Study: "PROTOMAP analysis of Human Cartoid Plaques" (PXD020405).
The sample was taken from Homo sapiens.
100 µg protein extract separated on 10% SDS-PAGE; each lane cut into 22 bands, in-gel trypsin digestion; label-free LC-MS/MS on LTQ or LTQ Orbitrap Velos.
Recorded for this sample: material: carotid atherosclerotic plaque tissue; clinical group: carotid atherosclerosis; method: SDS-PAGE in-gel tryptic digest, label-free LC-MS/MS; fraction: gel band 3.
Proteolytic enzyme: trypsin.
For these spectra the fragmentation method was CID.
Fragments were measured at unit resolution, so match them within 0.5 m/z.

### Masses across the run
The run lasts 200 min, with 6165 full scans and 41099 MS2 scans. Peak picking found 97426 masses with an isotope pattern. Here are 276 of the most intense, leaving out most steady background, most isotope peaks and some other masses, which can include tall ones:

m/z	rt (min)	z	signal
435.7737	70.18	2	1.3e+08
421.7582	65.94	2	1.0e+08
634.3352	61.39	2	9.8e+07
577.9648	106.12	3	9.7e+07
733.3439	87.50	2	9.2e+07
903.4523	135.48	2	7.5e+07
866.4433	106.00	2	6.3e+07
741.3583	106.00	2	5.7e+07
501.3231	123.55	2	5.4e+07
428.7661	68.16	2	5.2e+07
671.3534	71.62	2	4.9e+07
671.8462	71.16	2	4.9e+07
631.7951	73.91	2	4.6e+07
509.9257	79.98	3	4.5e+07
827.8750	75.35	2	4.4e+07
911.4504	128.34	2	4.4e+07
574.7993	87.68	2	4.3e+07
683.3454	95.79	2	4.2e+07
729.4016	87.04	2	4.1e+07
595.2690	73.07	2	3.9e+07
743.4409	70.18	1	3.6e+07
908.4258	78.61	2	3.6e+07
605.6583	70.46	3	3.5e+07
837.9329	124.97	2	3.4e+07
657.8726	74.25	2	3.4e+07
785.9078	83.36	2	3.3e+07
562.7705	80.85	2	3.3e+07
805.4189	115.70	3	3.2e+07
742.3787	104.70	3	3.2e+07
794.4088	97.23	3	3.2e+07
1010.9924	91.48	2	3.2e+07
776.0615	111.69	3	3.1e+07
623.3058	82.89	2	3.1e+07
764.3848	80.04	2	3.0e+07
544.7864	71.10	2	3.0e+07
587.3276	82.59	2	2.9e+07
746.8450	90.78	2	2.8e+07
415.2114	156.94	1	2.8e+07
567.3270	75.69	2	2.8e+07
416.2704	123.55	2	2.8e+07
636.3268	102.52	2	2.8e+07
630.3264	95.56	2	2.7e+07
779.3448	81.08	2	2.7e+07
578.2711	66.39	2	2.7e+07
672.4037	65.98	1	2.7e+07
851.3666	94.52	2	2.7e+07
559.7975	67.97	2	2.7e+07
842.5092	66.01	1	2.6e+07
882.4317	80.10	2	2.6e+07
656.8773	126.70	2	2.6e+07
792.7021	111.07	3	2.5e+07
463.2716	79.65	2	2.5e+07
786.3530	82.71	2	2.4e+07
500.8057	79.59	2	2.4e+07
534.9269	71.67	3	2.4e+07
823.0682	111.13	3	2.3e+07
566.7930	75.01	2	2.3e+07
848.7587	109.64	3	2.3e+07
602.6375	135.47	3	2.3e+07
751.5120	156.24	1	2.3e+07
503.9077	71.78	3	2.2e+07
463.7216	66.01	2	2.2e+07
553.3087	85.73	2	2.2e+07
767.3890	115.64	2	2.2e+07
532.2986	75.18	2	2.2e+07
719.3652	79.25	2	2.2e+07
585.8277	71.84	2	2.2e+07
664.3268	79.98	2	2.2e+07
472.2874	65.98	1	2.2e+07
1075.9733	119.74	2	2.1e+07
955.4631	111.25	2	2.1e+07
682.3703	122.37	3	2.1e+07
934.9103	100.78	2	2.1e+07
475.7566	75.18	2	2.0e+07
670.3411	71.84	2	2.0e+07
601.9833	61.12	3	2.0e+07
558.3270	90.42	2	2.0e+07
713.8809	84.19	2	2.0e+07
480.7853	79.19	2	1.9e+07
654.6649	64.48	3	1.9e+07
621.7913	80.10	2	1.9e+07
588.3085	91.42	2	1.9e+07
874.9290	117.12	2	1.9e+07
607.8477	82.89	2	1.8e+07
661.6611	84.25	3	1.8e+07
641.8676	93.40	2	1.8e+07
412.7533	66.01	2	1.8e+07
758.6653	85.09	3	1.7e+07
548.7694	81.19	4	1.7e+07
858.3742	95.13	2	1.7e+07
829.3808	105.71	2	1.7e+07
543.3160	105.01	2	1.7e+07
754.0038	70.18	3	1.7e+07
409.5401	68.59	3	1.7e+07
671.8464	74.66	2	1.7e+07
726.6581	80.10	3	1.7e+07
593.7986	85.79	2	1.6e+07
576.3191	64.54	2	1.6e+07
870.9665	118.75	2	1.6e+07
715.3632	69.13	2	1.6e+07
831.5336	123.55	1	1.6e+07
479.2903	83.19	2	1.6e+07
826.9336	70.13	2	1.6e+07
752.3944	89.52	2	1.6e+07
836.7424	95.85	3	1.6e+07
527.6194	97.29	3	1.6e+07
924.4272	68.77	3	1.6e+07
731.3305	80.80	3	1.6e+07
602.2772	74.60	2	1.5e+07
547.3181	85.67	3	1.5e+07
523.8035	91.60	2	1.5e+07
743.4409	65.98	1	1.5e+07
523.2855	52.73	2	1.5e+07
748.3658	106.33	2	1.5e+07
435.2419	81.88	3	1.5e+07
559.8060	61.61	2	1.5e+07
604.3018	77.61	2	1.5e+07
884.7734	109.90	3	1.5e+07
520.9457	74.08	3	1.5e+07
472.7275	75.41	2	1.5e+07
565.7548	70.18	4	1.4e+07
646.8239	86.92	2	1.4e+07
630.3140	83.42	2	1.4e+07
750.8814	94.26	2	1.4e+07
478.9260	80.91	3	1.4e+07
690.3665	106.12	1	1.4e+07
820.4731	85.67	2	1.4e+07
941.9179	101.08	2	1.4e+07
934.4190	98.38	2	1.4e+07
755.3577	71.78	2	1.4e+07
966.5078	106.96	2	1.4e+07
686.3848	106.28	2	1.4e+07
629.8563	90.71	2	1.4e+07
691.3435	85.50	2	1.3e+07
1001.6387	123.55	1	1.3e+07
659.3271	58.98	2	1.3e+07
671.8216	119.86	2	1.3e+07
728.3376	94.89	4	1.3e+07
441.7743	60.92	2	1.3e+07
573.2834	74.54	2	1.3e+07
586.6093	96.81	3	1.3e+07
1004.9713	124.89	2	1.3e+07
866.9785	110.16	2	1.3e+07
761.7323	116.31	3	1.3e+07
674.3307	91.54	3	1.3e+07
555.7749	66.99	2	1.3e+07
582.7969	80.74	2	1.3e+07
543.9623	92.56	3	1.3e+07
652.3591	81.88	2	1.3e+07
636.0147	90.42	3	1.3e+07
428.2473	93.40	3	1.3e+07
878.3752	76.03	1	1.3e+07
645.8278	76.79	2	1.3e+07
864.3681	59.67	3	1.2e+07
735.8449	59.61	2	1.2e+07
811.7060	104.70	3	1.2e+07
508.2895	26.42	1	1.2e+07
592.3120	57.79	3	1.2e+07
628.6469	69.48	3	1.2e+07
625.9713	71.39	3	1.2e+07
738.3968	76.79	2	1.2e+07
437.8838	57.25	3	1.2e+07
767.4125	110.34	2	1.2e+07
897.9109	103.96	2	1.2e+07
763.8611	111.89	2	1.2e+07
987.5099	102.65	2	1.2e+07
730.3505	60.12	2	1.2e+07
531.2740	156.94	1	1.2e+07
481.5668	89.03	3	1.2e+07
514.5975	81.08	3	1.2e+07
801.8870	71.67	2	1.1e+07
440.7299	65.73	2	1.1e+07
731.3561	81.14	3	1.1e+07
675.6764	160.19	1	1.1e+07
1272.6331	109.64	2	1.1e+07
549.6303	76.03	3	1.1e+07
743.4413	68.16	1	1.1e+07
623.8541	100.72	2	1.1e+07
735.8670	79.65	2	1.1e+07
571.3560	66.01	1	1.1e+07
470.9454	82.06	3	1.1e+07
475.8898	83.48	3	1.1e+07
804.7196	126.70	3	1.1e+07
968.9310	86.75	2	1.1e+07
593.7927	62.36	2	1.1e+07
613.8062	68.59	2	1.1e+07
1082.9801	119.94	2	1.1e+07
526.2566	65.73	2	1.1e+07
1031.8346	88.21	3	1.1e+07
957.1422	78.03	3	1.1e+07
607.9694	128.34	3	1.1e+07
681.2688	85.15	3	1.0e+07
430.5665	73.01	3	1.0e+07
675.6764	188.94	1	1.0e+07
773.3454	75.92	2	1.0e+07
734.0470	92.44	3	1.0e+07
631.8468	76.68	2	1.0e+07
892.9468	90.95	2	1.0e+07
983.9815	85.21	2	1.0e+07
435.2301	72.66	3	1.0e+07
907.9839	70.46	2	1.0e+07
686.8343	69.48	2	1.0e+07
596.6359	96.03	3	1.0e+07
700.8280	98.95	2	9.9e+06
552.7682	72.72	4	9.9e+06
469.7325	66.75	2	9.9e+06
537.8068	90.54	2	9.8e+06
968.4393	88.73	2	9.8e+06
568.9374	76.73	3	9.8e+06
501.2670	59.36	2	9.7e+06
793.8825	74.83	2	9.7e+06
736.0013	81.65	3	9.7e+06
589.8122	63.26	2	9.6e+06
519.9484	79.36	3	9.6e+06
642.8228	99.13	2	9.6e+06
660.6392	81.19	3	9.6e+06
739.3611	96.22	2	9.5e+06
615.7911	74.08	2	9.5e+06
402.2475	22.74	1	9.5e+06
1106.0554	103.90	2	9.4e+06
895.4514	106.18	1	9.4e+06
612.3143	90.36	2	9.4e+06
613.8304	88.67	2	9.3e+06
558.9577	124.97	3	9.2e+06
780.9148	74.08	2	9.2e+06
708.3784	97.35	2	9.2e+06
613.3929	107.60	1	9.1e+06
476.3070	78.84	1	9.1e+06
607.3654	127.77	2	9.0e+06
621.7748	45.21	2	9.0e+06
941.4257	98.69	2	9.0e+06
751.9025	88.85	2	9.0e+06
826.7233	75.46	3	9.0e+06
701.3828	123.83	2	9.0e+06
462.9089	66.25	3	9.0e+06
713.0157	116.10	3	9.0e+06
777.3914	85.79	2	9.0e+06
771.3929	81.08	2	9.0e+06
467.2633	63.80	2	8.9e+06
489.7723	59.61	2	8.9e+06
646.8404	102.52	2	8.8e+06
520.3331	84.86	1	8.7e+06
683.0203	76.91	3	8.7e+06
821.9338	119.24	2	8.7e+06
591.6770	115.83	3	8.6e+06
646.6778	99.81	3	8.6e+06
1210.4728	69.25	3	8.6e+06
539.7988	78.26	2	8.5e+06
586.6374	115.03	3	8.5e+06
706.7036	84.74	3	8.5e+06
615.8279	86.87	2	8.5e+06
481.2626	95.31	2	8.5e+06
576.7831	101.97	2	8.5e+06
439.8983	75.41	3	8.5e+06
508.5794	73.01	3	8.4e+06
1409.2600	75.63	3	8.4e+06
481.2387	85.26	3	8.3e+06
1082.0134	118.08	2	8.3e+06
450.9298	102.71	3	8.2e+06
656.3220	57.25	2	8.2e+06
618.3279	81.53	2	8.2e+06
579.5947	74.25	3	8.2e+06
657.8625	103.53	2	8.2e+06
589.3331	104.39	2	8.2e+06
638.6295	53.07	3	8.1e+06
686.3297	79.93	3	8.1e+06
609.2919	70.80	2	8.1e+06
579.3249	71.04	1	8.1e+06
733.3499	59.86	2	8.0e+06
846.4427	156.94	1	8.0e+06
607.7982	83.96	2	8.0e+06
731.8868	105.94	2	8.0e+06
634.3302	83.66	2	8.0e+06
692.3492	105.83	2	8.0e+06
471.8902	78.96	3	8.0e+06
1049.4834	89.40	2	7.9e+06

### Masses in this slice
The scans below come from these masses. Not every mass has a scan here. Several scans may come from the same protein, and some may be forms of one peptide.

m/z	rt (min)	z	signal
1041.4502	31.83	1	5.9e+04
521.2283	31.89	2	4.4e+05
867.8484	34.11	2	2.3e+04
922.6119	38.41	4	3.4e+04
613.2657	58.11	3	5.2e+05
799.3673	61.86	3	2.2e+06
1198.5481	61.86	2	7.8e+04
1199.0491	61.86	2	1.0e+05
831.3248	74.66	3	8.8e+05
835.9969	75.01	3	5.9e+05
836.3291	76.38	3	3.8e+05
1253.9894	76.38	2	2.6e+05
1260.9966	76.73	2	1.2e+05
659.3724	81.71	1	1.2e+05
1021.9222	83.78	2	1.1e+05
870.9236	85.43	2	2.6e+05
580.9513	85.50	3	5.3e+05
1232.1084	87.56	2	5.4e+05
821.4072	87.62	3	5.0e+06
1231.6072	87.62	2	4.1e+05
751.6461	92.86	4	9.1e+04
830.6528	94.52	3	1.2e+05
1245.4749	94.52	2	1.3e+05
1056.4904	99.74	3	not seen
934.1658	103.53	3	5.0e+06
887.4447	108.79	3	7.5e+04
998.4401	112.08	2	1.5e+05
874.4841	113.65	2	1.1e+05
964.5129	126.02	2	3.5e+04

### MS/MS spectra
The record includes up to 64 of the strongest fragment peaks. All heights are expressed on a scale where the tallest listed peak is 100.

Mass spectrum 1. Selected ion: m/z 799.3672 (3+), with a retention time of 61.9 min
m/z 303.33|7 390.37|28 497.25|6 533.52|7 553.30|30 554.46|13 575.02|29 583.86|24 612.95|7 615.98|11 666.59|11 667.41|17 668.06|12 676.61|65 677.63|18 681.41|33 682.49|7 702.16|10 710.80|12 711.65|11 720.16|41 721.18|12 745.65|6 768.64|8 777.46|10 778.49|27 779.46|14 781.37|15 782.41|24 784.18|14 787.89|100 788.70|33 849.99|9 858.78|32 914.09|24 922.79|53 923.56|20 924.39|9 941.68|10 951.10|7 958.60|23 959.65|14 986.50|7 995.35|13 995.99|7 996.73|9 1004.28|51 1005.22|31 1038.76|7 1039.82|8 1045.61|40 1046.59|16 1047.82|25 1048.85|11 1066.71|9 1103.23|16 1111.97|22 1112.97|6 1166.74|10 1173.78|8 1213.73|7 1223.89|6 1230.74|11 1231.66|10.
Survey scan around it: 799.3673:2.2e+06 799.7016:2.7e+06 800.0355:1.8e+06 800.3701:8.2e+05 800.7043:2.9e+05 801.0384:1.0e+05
Fragment assignments: 303.33 is y2, 390.37 is y3, 553.30 is y4, 958.60 is y7, 1045.61 is y8, 1230.74 is y10, 615.98 is y10++, 666.59 is y11++, 745.65 is y13++, 497.25 is b5, 778.49 is b8, 533.52 is b11++, 1166.74 is b12, 583.86 is b12++, 676.61 is b14++, 720.16 is b15++, 922.79 is b18++, 1004.28 is b19++, 1047.82 is b20++, 777.46 is y6-H2O, 1213.73 is y10-NH3, 575.02 is b12-H2O++, 667.41 is b14-H2O++, 1038.76 is b20-H2O++, 681.41 is y5 or b7, 858.78 is y15++ or b17++, 554.46 is y4 isotope, 779.46 is b8 isotope, 959.65 is y7 isotope, 1046.59 is y8 isotope, 1231.66 is y10 isotope
Shortlist:
- RPGGEPSPEGTTGQSYNQYSQR | 99%
From: Fibronectin (FN1, P02751)

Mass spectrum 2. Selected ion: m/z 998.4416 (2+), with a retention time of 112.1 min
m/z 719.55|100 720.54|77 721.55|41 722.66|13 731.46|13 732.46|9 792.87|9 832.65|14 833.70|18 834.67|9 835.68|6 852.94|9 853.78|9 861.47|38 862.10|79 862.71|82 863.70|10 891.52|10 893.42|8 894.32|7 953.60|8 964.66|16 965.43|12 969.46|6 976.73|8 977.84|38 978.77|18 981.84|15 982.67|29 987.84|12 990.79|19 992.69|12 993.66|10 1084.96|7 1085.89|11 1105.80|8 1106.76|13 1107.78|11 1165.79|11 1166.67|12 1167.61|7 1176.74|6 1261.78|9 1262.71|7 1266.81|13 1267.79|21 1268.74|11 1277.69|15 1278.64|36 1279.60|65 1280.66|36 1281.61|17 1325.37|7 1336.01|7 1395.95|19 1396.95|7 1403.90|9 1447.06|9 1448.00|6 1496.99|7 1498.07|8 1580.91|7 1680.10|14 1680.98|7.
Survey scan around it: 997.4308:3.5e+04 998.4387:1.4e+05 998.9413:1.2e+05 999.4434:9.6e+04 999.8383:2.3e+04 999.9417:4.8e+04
Fragment assignments: 719.55 is y7, 832.65 is y8, 992.69 is y9, 1105.80 is y10, 731.46 is b7, 891.52 is b8, 1277.69 is b11, 993.66 is y9 isotope
Shortlist:
- C(+57.02)DPETGAC(+57.02)LC(+57.02)LPGFVGSR | 90%
From: Multiple epidermal growth factor-like domains protein 6 (MEGF6, O75095)

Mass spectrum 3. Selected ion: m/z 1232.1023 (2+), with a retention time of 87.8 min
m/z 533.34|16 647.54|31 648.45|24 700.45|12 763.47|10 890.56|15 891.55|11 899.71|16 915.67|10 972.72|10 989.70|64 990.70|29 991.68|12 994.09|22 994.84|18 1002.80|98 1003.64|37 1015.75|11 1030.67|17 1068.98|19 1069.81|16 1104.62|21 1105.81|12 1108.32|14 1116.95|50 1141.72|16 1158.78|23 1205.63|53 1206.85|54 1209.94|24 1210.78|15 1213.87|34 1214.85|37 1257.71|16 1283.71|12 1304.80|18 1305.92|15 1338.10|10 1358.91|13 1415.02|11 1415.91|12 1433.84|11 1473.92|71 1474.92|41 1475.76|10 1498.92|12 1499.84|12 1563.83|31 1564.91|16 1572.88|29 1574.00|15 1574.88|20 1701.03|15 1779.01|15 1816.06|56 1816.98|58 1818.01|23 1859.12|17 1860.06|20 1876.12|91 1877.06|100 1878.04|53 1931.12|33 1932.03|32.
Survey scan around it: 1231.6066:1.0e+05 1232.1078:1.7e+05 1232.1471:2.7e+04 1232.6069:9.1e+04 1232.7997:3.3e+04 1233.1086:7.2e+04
Fragment assignments: 763.47 is y7, 990.70 is y9, 1206.85 is y11, 1433.84 is y13, 1564.91 is y14, 890.56 is y16++, 1877.06 is y17, 899.71 is b8, 1030.67 is b9, 1158.78 is b10, 1257.71 is b11, 1358.91 is b12, 1473.92 is b13, 1572.88 is b14, 1701.03 is b15, 1816.06 is b16, 1931.12 is b17, 972.72 is y9-H2O, 1415.91 is y13-H2O, 1859.12 is y17-H2O, 1108.32 is y20-H2O++, 1141.72 is b10-NH3, 991.68 is y9 isotope, 1474.92 is b13 isotope, 1574.00 is b14 isotope, 1816.98 is b16 isotope, 1878.04 is y17 isotope, 1932.03 is b17 isotope
Shortlist:
- TEIDKPSQMQVTDVQDN(+0.98)SISVK | 90%
- TEIDKPSQMQVTDVQDNSISVK picked at isotope +1 | 5%
From: Fibronectin (FN1, P02751)

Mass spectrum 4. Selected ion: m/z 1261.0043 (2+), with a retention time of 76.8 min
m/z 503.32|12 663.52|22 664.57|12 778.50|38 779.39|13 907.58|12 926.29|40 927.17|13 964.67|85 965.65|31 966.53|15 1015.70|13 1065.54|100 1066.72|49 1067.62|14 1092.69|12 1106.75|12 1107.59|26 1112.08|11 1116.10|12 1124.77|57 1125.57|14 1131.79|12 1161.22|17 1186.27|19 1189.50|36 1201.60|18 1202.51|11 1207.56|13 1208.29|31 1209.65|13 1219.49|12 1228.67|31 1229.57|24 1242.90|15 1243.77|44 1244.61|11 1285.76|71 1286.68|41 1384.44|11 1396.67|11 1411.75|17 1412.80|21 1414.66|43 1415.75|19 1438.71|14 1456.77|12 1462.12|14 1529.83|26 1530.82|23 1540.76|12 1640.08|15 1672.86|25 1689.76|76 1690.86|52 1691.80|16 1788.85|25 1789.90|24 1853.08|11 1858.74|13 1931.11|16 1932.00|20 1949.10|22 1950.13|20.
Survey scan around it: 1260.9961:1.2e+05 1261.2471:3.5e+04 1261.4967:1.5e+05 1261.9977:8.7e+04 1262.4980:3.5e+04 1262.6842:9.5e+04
Fragment assignments: 503.32 is y4, 663.52 is y5, 778.50 is y6, 907.58 is y7, 964.67 is y8, 1065.54 is y9, 1228.67 is y10, 1285.76 is y11, 1414.66 is y12, 1529.83 is y13, 1689.76 is y14, 1788.85 is y15, 1124.77 is y19++, 1107.59 is b9, 1456.77 is b12, 1858.74 is b16, 1672.86 is y14-NH3, 1219.49 is b10-NH3, 1438.71 is b12-H2O, 1540.76 is b13-NH3, 664.57 is y5 isotope, 779.39 is y6 isotope, 965.65 is y8 isotope, 1066.72 is y9 isotope, 1229.57 is y10 isotope, 1286.68 is y11 isotope, 1415.75 is y12 isotope, 1530.82 is y13 isotope, 1690.86 is y14 isotope, 1789.90 is y15 isotope
Shortlist:
- C(+71.04)VNGQC(+57.02)VC(+57.02)DEGYTGEDC(+57.02)SQLR | 70%
- anything else | 30%
From: Tenascin (TNC, P24821), if the peptide is right

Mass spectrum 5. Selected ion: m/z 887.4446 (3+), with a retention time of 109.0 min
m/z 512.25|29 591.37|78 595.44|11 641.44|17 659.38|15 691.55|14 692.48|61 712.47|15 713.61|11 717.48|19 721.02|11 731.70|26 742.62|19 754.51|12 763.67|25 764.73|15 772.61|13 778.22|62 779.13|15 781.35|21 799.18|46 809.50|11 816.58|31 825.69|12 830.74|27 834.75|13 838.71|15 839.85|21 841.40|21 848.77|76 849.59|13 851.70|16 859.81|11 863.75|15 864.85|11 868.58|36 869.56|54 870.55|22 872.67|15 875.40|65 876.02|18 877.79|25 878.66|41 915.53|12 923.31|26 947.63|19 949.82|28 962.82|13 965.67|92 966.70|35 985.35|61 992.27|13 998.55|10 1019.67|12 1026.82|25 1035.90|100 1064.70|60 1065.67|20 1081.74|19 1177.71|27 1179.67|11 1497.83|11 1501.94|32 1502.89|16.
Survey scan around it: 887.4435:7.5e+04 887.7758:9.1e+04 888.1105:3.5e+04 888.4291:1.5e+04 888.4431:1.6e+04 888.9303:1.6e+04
Fragment assignments: 591.37 is y5, 692.48 is y6, 763.67 is y7, 878.66 is y8, 965.67 is y9, 1064.70 is y10, 1177.71 is y11, 923.31 is y17++, 816.58 is b8, 742.62 is b14++, 799.18 is b15++, 848.77 is b16++, 949.82 is b18++, 985.35 is b19++, 1035.90 is b20++, 947.63 is y9-H2O, 839.85 is b16-H2O++, 1026.82 is b20-H2O++, 764.73 is y7 isotope, 966.70 is y9 isotope, 1065.67 is y10 isotope
Shortlist:
- VKASTEAEPEVDNLLVSDATPDGFR | 90%
From: a variant or close relative of Tenascin (TNC, P24821)

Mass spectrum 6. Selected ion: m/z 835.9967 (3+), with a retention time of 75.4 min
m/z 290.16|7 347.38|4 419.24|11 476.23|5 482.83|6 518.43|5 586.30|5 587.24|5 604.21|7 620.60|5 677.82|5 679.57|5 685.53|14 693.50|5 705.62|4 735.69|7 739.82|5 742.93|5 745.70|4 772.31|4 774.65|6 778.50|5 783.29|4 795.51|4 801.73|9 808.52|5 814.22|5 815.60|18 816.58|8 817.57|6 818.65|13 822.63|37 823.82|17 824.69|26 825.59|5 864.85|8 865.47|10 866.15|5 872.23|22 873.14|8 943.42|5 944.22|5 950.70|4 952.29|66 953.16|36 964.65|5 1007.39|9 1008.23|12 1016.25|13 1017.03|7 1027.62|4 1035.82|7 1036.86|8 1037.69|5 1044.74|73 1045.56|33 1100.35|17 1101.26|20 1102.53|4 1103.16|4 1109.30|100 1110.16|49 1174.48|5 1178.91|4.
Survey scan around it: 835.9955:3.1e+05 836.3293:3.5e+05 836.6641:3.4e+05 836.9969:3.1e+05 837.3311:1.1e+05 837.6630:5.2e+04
Fragment assignments: 822.63 is y14++, 872.23 is y15++, 952.29 is y16++, 1016.25 is y17++, 1044.74 is y18++, 1109.30 is y19++, 290.16 is b2, 419.24 is b3, 476.23 is b4, 604.21 is b5, 1102.53 is b19++, 587.24 is b5-NH3, 1007.39 is y17-NH3++ or y17-H2O++, 1100.35 is y19-H2O++ or y19-NH3++
Shortlist:
- C(+57.02)EEGQC(+57.02)VC(+71.04)DEGFAGVDC(+57.02)SEKR | 70%
- anything else | 30%
From: Tenascin (TNC, P24821), if the peptide is right

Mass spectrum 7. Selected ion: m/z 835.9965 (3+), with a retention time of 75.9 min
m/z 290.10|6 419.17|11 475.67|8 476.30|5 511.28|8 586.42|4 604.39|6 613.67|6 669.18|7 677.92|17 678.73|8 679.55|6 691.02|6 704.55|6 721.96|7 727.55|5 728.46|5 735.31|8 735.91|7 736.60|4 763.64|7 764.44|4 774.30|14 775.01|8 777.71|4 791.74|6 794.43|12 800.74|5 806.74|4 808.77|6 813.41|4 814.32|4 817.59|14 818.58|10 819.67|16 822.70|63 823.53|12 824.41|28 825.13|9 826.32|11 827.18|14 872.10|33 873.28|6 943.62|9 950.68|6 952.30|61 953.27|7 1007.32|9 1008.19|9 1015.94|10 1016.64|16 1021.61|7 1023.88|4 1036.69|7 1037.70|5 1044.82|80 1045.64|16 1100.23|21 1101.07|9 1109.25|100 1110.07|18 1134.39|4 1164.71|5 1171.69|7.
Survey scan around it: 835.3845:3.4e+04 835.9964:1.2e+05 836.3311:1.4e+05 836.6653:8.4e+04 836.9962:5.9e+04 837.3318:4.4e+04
Fragment assignments: 794.43 is y6, 1021.61 is y9, 511.28 is y9++, 735.31 is y13++, 822.70 is y14++, 872.10 is y15++, 952.30 is y16++, 1015.94 is y17++, 1044.82 is y18++, 1109.25 is y19++, 290.10 is b2, 419.17 is b3, 1134.39 is b9-H2O, 677.92 is y12++ or y17+++
Shortlist:
- C(+57.02)EEGQC(+57.02)VC(+71.04)DEGFAGVDC(+57.02)SEKR | 90%
From: Tenascin (TNC, P24821)

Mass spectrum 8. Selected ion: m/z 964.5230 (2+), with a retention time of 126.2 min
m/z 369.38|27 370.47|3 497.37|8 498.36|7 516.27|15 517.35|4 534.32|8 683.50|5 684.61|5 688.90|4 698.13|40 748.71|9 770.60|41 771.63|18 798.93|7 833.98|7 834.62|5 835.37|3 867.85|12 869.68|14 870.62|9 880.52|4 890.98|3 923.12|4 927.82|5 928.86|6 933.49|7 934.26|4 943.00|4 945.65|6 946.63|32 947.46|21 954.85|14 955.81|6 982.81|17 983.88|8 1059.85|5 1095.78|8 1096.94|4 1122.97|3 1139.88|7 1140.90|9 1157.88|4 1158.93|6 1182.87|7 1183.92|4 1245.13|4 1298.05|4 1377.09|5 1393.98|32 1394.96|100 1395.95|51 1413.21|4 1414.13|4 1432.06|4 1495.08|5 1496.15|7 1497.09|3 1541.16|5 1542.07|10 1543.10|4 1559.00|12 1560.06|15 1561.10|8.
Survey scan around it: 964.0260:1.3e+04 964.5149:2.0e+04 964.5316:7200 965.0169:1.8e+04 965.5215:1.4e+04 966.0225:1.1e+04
Fragment assignments: 369.38 is y3, 497.37 is y4, 683.50 is y5, 770.60 is y6, 869.68 is y7, 982.81 is y8, 1095.78 is y9, 1182.87 is y10, 1298.05 is y11, 1394.96 is y12, 698.13 is y12++, 1496.15 is y13, 748.71 is y13++, 834.62 is y15++, 534.32 is b5, 946.63 is b9, 1059.85 is b10, 1158.93 is b11, 1432.06 is b13, 1560.06 is b14, 516.27 is b5-H2O, 1140.90 is b11-H2O, 1542.07 is b14-H2O, 370.47 is y3 isotope, 517.35 is b5-H2O isotope, 771.63 is y6 isotope, 870.62 is y7 isotope, 947.46 is b9 isotope, 983.88 is y8 isotope, 1096.94 is y9 isotope, 1183.92 is y10 isotope, 1395.95 is y12 isotope, 1497.09 is y13 isotope, 1543.10 is b14-H2O isotope, 1561.10 is b14 isotope
Shortlist:
- FLATTPN(+0.98)SLLVSWQPPR | 90%
From: Fibronectin (FN1, P02751)

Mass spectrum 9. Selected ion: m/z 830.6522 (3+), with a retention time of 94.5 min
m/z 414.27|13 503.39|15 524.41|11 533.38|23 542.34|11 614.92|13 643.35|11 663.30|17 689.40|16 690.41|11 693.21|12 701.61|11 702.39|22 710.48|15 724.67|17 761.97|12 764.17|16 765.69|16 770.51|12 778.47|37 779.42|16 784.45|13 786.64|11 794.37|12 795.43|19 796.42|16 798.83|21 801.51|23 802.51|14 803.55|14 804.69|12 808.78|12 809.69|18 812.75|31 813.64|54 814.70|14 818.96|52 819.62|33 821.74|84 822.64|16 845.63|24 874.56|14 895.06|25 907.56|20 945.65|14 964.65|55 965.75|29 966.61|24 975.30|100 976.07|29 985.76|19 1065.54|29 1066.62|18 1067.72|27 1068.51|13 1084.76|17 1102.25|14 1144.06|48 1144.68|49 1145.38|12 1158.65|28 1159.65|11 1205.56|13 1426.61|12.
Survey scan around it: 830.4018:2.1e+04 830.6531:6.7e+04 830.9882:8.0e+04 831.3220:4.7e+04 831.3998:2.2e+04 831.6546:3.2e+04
Fragment assignments: 503.39 is y4, 778.47 is y6, 907.56 is y7, 964.65 is y8, 1065.54 is y9, 533.38 is y9++, 614.92 is y10++, 643.35 is y11++, 765.69 is y13++, 845.63 is y14++, 895.06 is y15++, 975.30 is y16++, 1067.72 is y18++, 414.27 is b4, 542.34 is b5, 702.39 is b6, 801.51 is b7, 1205.56 is b10, 764.17 is b13++, 1102.25 is b19++, 1158.65 is b20++, 784.45 is b7-NH3, 779.42 is y6 isotope, 802.51 is b7 isotope, 965.75 is y8 isotope, 1066.62 is y9 isotope
Shortlist:
- C(+57.02)VN(-17.03)GQC(+57.02)VC(+57.02)DEGYTGEDC(+57.02)SQLR | 45%
- C(+57.02)VNGQ(-17.03)C(+57.02)VC(+57.02)DEGYTGEDC(+57.02)SQLR | 30%
- anything else | 25%
From: Tenascin (TNC, P24821), if the peptide is right

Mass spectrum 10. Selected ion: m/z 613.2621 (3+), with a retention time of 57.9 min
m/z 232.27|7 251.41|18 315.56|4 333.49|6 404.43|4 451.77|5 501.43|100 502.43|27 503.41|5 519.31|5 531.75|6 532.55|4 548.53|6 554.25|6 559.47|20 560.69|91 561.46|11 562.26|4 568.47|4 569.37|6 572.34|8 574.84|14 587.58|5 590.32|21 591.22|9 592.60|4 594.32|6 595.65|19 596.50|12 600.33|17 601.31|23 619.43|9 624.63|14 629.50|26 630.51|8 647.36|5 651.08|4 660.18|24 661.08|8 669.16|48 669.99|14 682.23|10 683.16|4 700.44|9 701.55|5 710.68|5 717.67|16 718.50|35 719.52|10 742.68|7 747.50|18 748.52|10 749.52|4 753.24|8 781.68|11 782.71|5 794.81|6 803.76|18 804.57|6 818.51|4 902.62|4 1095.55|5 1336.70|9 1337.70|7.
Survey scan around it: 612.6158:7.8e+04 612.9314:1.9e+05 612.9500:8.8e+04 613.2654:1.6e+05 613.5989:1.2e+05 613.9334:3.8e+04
Fragment assignments: 232.27 is y2, 333.49 is y3, 404.43 is y4, 501.43 is y5, 251.41 is y5++, 560.69 is y10++, 519.31 is b4, 590.32 is b5, 647.36 is b6, 1095.55 is b10, 548.53 is b10++, 669.16 is b12++, 803.76 is b15++, 572.34 is b5-H2O, 700.44 is b7-H2O, 619.43 is a6, 660.18 is y13++ or b12-H2O++, 502.43 is y5 isotope, 591.22 is b5 isotope, 701.55 is b7-H2O isotope
Shortlist:
- EQC(+57.02)TAGAGC(+57.02)C(+57.02)LQ(+0.98)PATGR | 30%
- EQC(+57.02)TAGAGC(+57.02)C(+57.02)LQPATGR picked at isotope +1 | 10%
- anything else | 60%
From: Tenascin (TNC, P24821), if the peptide is right

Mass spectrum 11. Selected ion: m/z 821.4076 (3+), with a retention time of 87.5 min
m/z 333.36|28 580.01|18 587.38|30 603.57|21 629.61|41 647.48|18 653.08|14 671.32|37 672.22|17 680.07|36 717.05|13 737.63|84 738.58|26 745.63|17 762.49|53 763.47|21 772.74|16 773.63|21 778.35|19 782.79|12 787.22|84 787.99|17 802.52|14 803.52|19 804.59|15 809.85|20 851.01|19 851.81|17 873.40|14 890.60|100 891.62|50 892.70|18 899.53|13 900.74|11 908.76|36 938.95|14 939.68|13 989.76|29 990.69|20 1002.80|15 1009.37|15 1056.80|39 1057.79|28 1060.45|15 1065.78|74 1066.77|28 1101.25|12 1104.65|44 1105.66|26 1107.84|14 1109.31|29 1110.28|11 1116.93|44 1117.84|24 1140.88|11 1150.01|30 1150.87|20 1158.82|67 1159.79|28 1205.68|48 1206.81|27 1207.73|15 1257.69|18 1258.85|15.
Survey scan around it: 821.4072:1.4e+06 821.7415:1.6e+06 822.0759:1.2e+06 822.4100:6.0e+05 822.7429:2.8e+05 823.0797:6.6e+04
Fragment assignments: 333.36 is y3, 647.48 is y6, 762.49 is y7, 890.60 is y8, 989.76 is y9, 1104.65 is y10, 1205.68 is y11, 603.57 is y11++, 653.08 is y12++, 717.05 is y13++, 782.79 is y14++, 1002.80 is y18++, 1060.45 is y19++, 1116.93 is y20++, 587.38 is b5, 899.53 is b8, 580.01 is b10++, 1257.69 is b11, 629.61 is b11++, 680.07 is b12++, 737.63 is b13++, 787.22 is b14++, 851.01 is b15++, 908.76 is b16++, 1009.37 is b18++, 1065.78 is b19++, 1109.31 is b20++, 1158.82 is b21++, 773.63 is y14-H2O++, 1107.84 is y20-H2O++, 1056.80 is b19-H2O++, 763.47 is y7 isotope, 891.62 is y8 isotope, 990.69 is y9 isotope, 1105.66 is y10 isotope, 1206.81 is y11 isotope, 1258.85 is b11 isotope
Shortlist:
- TEIDKPSQMQVTDVQDNSISVK | 99%
From: Fibronectin (FN1, P02751)

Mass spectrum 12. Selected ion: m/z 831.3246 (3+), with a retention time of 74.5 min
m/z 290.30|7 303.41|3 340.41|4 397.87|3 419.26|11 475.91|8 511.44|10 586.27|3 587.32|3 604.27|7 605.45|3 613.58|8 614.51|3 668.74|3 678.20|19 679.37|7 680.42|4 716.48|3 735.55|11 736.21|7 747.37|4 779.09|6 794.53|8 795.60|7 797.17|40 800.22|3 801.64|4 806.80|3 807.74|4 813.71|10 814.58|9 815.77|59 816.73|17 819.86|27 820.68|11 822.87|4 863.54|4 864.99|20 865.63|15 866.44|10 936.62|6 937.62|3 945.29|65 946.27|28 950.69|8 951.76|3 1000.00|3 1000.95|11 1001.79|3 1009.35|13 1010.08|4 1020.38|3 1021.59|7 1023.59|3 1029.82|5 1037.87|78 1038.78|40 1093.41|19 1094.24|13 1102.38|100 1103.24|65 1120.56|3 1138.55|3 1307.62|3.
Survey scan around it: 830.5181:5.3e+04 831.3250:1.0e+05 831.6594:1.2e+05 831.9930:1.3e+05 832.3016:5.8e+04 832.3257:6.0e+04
Compared with scan 7, this peptide measures about 14.02 Da lighter. Recurring here: that scan's b3, y6, y9, y9++ and y13++. Shifted by that mass, divided by the ion's charge: scan 7's y14++ to 815.77, y15++ to 864.99, y16++ to 945.29, y17++ to 1009.35, y18++ to 1037.87.
Fragment assignments: 303.41 is y2, 340.41 is y5++, 794.53 is y6, 397.87 is y6++, 950.69 is y8, 1021.59 is y9, 511.44 is y9++, 613.58 is y11++, 678.20 is y12++, 735.55 is y13++, 815.77 is y14++, 864.99 is y15++, 945.29 is y16++, 1009.35 is y17++, 1037.87 is y18++, 1102.38 is y19++, 419.26 is b3, 604.27 is b5, 1138.55 is b9, 586.27 is b5-H2O, 1093.41 is y19-NH3++ or y19-H2O++, 605.45 is b5 isotope, 951.76 is y8 isotope
Shortlist:
- C(+57.02)EEGQC(+57.02)VC(+57.02)DEGFAGVDC(+57.02)SEKR | 99%
From: Tenascin (TNC, P24821)

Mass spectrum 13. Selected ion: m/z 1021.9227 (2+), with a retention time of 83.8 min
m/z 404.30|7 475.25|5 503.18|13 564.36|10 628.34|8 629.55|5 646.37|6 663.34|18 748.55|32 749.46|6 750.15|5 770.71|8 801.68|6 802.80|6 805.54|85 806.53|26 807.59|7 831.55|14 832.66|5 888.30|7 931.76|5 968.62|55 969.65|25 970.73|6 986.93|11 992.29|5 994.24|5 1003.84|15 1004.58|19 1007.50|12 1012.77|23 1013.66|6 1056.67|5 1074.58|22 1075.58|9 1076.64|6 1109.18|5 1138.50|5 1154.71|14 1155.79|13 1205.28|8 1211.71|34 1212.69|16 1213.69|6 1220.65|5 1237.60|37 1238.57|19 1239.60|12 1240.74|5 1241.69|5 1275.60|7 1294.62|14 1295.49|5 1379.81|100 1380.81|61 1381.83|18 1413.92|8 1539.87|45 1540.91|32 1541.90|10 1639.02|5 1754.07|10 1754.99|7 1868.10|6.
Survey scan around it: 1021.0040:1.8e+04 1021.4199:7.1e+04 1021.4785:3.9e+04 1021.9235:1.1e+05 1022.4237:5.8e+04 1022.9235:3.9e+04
Fragment assignments: 564.36 is y4, 748.55 is y6, 805.54 is y7, 968.62 is y8, 1154.71 is y9, 1211.71 is y10, 1379.81 is y12, 1539.87 is y13, 770.71 is y13++, 1639.02 is y14, 1754.07 is y15, 503.18 is b4, 663.34 is b5, 831.55 is b7, 1074.58 is b9, 1237.60 is b10, 1294.62 is b11, 646.37 is b5-NH3, 1056.67 is b9-H2O, 1220.65 is b10-NH3, 475.25 is a4, 1012.77 is prec-H2O++, 749.46 is y6 isotope, 806.53 is y7 isotope, 832.66 is b7 isotope, 969.65 is y8 isotope, 1075.58 is b9 isotope, 1155.79 is y9 isotope, 1212.69 is y10 isotope, 1238.57 is b10 isotope, 1295.49 is b11 isotope, 1380.81 is y12 isotope, 1540.91 is y13 isotope, 1754.99 is y15 isotope
Shortlist:
- C(+57.02)QDVC(+57.02)PAGWYGPSC(+57.02)QTR picked at isotope +1 | 99%
From: Multiple epidermal growth factor-like domains protein 6 (MEGF6, O75095)

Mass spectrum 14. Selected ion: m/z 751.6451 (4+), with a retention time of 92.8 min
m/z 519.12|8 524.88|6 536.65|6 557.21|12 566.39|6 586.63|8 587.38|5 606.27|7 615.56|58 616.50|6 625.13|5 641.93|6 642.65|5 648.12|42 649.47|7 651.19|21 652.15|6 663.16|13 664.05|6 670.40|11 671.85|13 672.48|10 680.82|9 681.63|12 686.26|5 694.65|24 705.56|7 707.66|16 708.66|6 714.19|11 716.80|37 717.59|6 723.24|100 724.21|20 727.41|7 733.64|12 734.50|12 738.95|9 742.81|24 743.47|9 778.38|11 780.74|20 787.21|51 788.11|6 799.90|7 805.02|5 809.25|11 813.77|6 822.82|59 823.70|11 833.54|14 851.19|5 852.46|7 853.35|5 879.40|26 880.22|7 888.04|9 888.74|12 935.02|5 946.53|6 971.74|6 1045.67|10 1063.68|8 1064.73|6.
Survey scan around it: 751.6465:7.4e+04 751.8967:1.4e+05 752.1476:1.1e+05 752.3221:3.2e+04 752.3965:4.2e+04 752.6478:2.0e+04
Fragment assignments: 694.65 is y14++, 787.21 is y16++, 822.82 is y17++, 648.12 is y20+++, 680.82 is b13++, 716.80 is b14++, 780.74 is b15++, 809.25 is b16++, 852.46 is b17++, 888.04 is b18++, 615.56 is y19+++ or y12++, 723.24 is y15++ or b7
Shortlist:
- EGGPLRLPENPSLAQGSAGTLPASSRPTSR | 90%
From: Multiple epidermal growth factor-like domains protein 6 (MEGF6, O75095)

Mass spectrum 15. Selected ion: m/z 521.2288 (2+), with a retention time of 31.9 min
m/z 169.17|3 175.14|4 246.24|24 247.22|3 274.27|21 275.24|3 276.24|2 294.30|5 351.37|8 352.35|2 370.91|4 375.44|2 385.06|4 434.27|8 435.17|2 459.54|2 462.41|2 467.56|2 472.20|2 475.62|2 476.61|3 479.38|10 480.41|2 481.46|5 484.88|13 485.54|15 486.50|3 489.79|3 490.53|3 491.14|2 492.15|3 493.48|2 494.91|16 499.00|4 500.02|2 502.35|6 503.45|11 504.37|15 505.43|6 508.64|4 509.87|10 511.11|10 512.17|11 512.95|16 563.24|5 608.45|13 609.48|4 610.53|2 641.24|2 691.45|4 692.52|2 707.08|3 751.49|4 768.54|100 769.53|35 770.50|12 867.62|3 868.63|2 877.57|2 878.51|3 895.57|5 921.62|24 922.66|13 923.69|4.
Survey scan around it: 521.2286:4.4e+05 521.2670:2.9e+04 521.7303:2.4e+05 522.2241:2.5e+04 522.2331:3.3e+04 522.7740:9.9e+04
Fragment assignments: 294.30 is y2, 351.37 is y3, 479.38 is y4, 608.45 is y5, 768.54 is y6, 867.62 is y7, 274.27 is b2, 434.27 is b3, 563.24 is b4, 691.45 is b5, 895.57 is b7, 462.41 is y4-NH3, 751.49 is y6-NH3, 878.51 is b7-NH3, 246.24 is a2, 512.17 is prec-H2O++, 352.35 is y3 isotope, 435.17 is b3 isotope, 480.41 is y4 isotope, 609.48 is y5 isotope, 692.52 is b5 isotope, 769.53 is y6 isotope, 868.63 is y7 isotope
Shortlist:
- C(+71.04)VC(+57.02)EQGFK | 90%
From: Tenascin (TNC, P24821)

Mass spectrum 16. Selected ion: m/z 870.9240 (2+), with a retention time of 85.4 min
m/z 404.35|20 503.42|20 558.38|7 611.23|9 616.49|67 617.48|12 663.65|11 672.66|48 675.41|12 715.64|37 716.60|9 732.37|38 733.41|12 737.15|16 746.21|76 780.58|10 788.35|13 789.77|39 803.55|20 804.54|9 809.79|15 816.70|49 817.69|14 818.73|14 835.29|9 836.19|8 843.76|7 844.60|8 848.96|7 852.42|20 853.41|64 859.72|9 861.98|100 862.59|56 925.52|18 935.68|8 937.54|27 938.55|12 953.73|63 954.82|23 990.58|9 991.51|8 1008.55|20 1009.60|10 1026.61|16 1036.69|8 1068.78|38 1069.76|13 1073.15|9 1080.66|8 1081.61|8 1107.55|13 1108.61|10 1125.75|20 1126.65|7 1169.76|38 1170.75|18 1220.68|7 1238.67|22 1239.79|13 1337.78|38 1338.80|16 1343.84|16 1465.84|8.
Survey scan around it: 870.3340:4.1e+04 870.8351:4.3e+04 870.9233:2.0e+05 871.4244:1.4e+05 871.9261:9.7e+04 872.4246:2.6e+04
Fragment assignments: 404.35 is y3, 503.42 is y4, 616.49 is y5, 715.64 is y6, 816.70 is y7, 953.73 is y8, 1068.78 is y9, 1169.76 is y10, 1343.84 is y11, 672.66 is y11++, 746.21 is y12++, 789.77 is y13++, 788.35 is b6, 925.52 is b7, 1026.61 is b8, 1125.75 is b9, 1238.67 is b10, 1337.78 is b11, 1465.84 is b12, 935.68 is y8-H2O, 663.65 is y11-H2O++, 1008.55 is b8-H2O, 1107.55 is b9-H2O, 1220.68 is b10-H2O, 861.98 is prec-H2O++, 617.48 is y5 isotope, 716.60 is y6 isotope, 817.69 is y7 isotope, 954.82 is y8 isotope, 1009.60 is b8-H2O isotope, 1069.76 is y9 isotope, 1108.61 is b9-H2O isotope, 1126.65 is b9 isotope, 1170.75 is y10 isotope, 1239.79 is b10 isotope, 1338.80 is b11 isotope
Shortlist:
- YSFC(+71.04)TDHTVLVQTR | 90%
From: Fibronectin (FN1, P02751)

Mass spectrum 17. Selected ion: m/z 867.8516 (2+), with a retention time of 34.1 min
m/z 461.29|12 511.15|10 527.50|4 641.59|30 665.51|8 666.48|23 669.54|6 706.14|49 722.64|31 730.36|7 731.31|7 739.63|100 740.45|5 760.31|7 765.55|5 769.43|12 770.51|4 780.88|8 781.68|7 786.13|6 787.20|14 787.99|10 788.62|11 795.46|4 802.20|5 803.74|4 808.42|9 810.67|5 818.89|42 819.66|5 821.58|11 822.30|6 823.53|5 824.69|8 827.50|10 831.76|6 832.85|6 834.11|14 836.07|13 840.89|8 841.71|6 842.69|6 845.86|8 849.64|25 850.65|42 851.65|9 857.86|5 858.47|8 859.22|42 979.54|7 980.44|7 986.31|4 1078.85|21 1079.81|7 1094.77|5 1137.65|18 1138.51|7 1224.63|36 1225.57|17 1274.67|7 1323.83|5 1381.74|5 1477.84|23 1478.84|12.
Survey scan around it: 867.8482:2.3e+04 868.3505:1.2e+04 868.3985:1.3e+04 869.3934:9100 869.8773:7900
Fragment assignments: 461.29 is y4, 979.54 is y8, 1137.65 is y10, 1224.63 is y11, 1323.83 is y12, 1477.84 is y14, 739.63 is y14++, 511.15 is b5, 1274.67 is b12, 859.22 is prec-H2O++, 1138.51 is y10 isotope, 1225.57 is y11 isotope, 1478.84 is y14 isotope
Shortlist:
- C(+57.02)PPGVSGTNC(+57.02)EDGC(+57.02)PK | 90%
From: Multiple epidermal growth factor-like domains protein 6 (MEGF6, O75095)

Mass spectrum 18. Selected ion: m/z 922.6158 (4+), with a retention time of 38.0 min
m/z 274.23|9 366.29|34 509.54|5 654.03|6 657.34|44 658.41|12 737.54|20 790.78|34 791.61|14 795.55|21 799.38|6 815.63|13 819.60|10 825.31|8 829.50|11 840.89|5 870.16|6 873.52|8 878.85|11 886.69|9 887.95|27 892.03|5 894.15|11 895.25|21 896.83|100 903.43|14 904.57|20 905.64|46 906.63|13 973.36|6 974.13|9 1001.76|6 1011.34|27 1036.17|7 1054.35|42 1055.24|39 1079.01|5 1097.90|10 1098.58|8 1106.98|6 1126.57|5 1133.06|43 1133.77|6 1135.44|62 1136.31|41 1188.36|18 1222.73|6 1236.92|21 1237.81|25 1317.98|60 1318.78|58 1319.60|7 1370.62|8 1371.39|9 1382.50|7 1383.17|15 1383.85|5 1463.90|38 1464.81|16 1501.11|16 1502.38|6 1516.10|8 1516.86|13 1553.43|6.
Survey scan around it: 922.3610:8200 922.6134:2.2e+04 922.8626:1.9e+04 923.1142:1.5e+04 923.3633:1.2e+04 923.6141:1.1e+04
Fragment assignments: no ion series assigned
Shortlist: no peptide assigned

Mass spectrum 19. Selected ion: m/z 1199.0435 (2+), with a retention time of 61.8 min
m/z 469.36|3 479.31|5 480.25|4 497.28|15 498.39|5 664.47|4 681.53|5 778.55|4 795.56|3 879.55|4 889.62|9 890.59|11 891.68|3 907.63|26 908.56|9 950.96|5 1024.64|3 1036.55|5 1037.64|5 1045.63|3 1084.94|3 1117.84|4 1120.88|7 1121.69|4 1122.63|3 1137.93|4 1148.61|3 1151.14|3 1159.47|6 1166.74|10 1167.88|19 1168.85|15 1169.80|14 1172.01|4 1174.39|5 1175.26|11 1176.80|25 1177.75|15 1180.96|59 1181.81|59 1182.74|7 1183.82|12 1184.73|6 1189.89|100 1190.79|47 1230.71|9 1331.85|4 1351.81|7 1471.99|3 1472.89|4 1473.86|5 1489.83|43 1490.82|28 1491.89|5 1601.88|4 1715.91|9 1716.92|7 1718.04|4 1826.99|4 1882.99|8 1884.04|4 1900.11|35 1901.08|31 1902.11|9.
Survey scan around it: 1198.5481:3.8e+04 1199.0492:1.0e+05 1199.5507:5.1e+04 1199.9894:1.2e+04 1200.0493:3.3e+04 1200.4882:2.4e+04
Fragment assignments: 1490.82 is y13, 497.28 is b5, 681.53 is b7, 907.63 is b9, 1166.74 is b12, 1351.81 is b14, 1715.91 is b17, 1472.89 is y13-H2O, 1473.86 is y13-NH3, 1882.99 is y17-H2O, 479.31 is b5-H2O, 889.62 is b9-H2O, 890.59 is b9-NH3, 1148.61 is b12-H2O, 1826.99 is b18-NH3, 469.36 is a5, 879.55 is a9, 1189.89 is prec-H2O++, 498.39 is b5 isotope, 891.68 is b9-NH3 isotope, 908.56 is b9 isotope, 1491.89 is y13 isotope
Shortlist:
- RPGGEPSPEGTTGQSYNQYSQ(+0.98)R | 15%
- RPGGEPSPEGTTGQSYNQYSQR picked at isotope +1 | 10%
- RPGGEPSPEGTTGQSYNQ(+0.98)YSQR | 10%
- anything else | 65%
From: Fibronectin (FN1, P02751), if the peptide is right

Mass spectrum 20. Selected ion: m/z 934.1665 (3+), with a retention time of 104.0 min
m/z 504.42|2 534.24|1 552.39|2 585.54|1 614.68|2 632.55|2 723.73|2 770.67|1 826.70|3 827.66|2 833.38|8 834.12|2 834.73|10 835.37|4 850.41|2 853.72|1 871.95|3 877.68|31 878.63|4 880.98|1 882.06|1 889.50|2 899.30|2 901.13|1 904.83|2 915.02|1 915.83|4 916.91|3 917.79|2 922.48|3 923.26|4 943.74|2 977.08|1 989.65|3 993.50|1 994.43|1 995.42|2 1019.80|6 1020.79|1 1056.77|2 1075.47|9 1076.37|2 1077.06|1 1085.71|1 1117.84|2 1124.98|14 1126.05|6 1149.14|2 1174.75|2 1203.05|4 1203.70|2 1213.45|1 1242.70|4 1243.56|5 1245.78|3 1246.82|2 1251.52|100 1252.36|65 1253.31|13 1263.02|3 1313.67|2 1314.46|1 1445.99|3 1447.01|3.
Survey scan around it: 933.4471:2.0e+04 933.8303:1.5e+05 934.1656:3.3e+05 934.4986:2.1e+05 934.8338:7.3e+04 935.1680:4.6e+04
Fragment assignments: 632.55 is y5, 826.70 is y7, 989.65 is y8, 1245.78 is y10, 1445.99 is y12, 723.73 is y12++, 1075.47 is y18++, 1124.98 is y19++, 1174.75 is y20++, 1251.52 is y22++, 877.68 is y23+++, 1246.82 is y10 isotope, 1447.01 is y12 isotope
Shortlist:
- GLKPGVVYEGQ(+0.98)LISIQQYGHQEVTR | 50%
- GLKPGVVYEGQLISIQ(+0.98)QYGHQEVTR | 20%
- GLKPGVVYEGQLISIQQ(+0.98)YGHQEVTR | 10%
- anything else | 20%
From: Fibronectin (FN1, P02751), if the peptide is right

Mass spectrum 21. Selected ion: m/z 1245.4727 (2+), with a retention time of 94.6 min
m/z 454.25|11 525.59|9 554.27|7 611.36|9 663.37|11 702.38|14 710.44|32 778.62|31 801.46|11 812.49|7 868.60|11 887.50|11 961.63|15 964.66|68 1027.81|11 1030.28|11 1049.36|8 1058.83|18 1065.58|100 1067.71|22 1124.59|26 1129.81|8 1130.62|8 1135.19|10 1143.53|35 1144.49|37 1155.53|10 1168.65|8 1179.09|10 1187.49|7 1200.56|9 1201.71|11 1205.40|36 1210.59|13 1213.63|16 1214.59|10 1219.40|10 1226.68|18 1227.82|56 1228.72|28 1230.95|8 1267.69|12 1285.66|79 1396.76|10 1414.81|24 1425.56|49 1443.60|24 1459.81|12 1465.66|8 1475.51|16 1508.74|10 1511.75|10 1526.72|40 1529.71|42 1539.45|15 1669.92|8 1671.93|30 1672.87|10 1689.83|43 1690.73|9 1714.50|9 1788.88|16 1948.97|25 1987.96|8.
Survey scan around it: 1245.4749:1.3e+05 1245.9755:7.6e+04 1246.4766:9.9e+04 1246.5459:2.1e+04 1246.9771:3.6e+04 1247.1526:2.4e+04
Fragment assignments: 663.37 is y5, 778.62 is y6, 964.66 is y8, 1065.58 is y9, 1285.66 is y11, 1414.81 is y12, 1529.71 is y13, 1689.83 is y14, 1788.88 is y15, 1948.97 is y16, 702.38 is b6, 801.46 is b7, 961.63 is b8, 1205.40 is b10, 1425.56 is b12, 1526.72 is b13, 1987.96 is b17, 1210.59 is y10-H2O, 1267.69 is y11-H2O, 1396.76 is y12-H2O, 1511.75 is y13-H2O, 1187.49 is b10-H2O, 1508.74 is b13-H2O, 1690.73 is y14 isotope
Shortlist:
- C(+57.02)VNGQ(-17.03)C(+57.02)VC(+57.02)DEGYTGEDC(+57.02)SQLR | 50%
- C(+57.02)VN(-17.03)GQC(+57.02)VC(+57.02)DEGYTGEDC(+57.02)SQLR | 20%
- anything else | 30%
From: Tenascin (TNC, P24821), if the peptide is right

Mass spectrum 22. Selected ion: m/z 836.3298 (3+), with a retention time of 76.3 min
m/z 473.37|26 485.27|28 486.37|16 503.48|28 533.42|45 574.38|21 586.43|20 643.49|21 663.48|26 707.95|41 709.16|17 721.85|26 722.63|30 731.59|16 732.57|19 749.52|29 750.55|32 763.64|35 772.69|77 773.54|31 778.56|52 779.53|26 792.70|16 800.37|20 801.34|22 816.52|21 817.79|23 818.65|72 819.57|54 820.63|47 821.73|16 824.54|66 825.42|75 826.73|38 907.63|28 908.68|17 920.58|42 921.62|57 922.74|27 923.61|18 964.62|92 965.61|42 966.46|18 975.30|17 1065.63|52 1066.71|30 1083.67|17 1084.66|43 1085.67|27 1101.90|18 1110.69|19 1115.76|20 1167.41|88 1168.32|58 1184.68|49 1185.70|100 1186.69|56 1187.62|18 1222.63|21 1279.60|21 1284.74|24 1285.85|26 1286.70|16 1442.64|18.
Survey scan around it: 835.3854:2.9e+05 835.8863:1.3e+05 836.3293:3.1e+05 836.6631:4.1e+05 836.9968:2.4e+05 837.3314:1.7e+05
Fragment assignments: 503.48 is y4, 663.48 is y5, 778.56 is y6, 907.63 is y7, 964.62 is y8, 1065.63 is y9, 533.42 is y9++, 1285.85 is y11, 643.49 is y11++, 707.95 is y12++, 975.30 is y16++, 818.65 is b7, 1222.63 is b10, 1279.60 is b11, 1442.64 is b12, 721.85 is b12++, 772.69 is b13++, 1110.69 is b19++, 1167.41 is b20++, 1115.76 is y19-H2O++, 763.64 is b13-H2O++, 779.53 is y6 isotope, 908.68 is y7 isotope, 965.61 is y8 isotope, 1066.71 is y9 isotope, 1286.70 is y11 isotope
Shortlist:
- C(+57.02)VNGQC(+57.02)VC(+57.02)DEGYTGEDC(+57.02)SQLR | 99%
From: Tenascin (TNC, P24821)

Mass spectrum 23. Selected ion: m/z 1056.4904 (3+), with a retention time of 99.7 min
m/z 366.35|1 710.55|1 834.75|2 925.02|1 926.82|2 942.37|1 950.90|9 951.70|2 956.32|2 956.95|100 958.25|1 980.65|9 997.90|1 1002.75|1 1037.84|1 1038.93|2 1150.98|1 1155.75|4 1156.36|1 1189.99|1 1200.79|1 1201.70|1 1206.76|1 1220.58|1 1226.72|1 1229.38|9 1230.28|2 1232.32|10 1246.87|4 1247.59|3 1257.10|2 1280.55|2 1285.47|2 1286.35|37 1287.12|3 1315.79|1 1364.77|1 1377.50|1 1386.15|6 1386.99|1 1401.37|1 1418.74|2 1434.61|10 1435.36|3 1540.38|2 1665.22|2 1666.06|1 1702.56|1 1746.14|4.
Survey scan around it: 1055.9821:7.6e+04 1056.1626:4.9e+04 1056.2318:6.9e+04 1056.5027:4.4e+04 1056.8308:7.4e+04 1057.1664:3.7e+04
Fragment assignments: 956.32 is y16++, 1229.38 is y21++, 1386.15 is y24++, 1434.61 is y25++, 956.95 is y25+++, 980.65 is y26+++, 950.90 is y25-H2O+++
Shortlist:
- DLAPPSEPSESFQ(+0.98)EHTVDGENQIVFTHR | 25%
- DLAPPSEPSESFQEHTVDGEN(+0.98)QIVFTHR | 10%
- anything else | 65%
From: Tenascin (TNC, P24821), if the peptide is right

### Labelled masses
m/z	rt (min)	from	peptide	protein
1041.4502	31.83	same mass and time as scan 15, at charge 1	C(+71.04)VC(+57.02)EQGFK	TNC
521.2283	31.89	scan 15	C(+71.04)VC(+57.02)EQGFK	TNC
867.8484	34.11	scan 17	C(+57.02)PPGVSGTNC(+57.02)EDGC(+57.02)PK	MEGF6
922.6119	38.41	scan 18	unlabelled	-
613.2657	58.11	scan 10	EQC(+57.02)TAGAGC(+57.02)C(+57.02)LQ(+0.98)PATGR (only a guess)	TNC, if the peptide is right
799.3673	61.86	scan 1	RPGGEPSPEGTTGQSYNQYSQR	FN1
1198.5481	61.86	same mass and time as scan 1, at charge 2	RPGGEPSPEGTTGQSYNQYSQR	FN1
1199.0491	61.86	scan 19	RPGGEPSPEGTTGQSYNQYSQ(+0.98)R (only a guess)	FN1, if the peptide is right
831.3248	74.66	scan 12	C(+57.02)EEGQC(+57.02)VC(+57.02)DEGFAGVDC(+57.02)SEKR	TNC
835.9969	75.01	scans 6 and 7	C(+57.02)EEGQC(+57.02)VC(+71.04)DEGFAGVDC(+57.02)SEKR	TNC
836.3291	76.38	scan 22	C(+57.02)VNGQC(+57.02)VC(+57.02)DEGYTGEDC(+57.02)SQLR	TNC
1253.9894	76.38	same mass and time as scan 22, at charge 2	C(+57.02)VNGQC(+57.02)VC(+57.02)DEGYTGEDC(+57.02)SQLR	TNC
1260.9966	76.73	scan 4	C(+71.04)VNGQC(+57.02)VC(+57.02)DEGYTGEDC(+57.02)SQLR (uncertain)	TNC, if the peptide is right
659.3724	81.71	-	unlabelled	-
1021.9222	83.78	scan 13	C(+57.02)QDVC(+57.02)PAGWYGPSC(+57.02)QTR picked at isotope +1	MEGF6
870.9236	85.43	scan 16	YSFC(+71.04)TDHTVLVQTR	FN1
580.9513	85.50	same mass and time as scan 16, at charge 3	YSFC(+71.04)TDHTVLVQTR	FN1
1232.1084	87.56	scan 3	TEIDKPSQMQVTDVQDN(+0.98)SISVK (modification uncertain)	FN1
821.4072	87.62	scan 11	TEIDKPSQMQVTDVQDNSISVK	FN1
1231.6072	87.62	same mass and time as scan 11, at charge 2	TEIDKPSQMQVTDVQDNSISVK	FN1
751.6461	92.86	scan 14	EGGPLRLPENPSLAQGSAGTLPASSRPTSR	MEGF6
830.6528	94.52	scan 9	C(+57.02)VN(-17.03)GQC(+57.02)VC(+57.02)DEGYTGEDC(+57.02)SQLR (only a guess)	TNC, if the peptide is right
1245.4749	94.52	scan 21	C(+57.02)VNGQ(-17.03)C(+57.02)VC(+57.02)DEGYTGEDC(+57.02)SQLR (uncertain)	TNC, if the peptide is right
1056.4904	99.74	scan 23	DLAPPSEPSESFQ(+0.98)EHTVDGENQIVFTHR (only a guess)	TNC, if the peptide is right
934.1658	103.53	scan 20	GLKPGVVYEGQ(+0.98)LISIQQYGHQEVTR (only a guess)	FN1, if the peptide is right
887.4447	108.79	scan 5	VKASTEAEPEVDNLLVSDATPDGFR	a variant or close relative of TNC
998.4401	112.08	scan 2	C(+57.02)DPETGAC(+57.02)LC(+57.02)LPGFVGSR	MEGF6
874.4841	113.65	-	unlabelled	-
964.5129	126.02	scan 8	FLATTPN(+0.98)SLLVSWQPPR	FN1

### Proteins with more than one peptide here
- Scans 1, 3, 8, 11 and 16: 4 peptides of Fibronectin (FN1, P02751). These scans cover residues 398-411, 1631-1652, 2002-2018 and 2426-2447 of its 2477 residues. Scans 19 and 20 may belong here too.
- Scans 2, 13, 14 and 17: 4 peptides of Multiple epidermal growth factor-like domains protein 6 (MEGF6, O75095). These scans cover residues 585-600, 795-829 and 1505-1534 of its 1541 residues.
- Scans 5, 7, 12, 15 and 22: 4 peptides of Tenascin (TNC, P24821) or of its close relatives. Scans 4, 6, 9, 10, 21 and 23 may belong here too.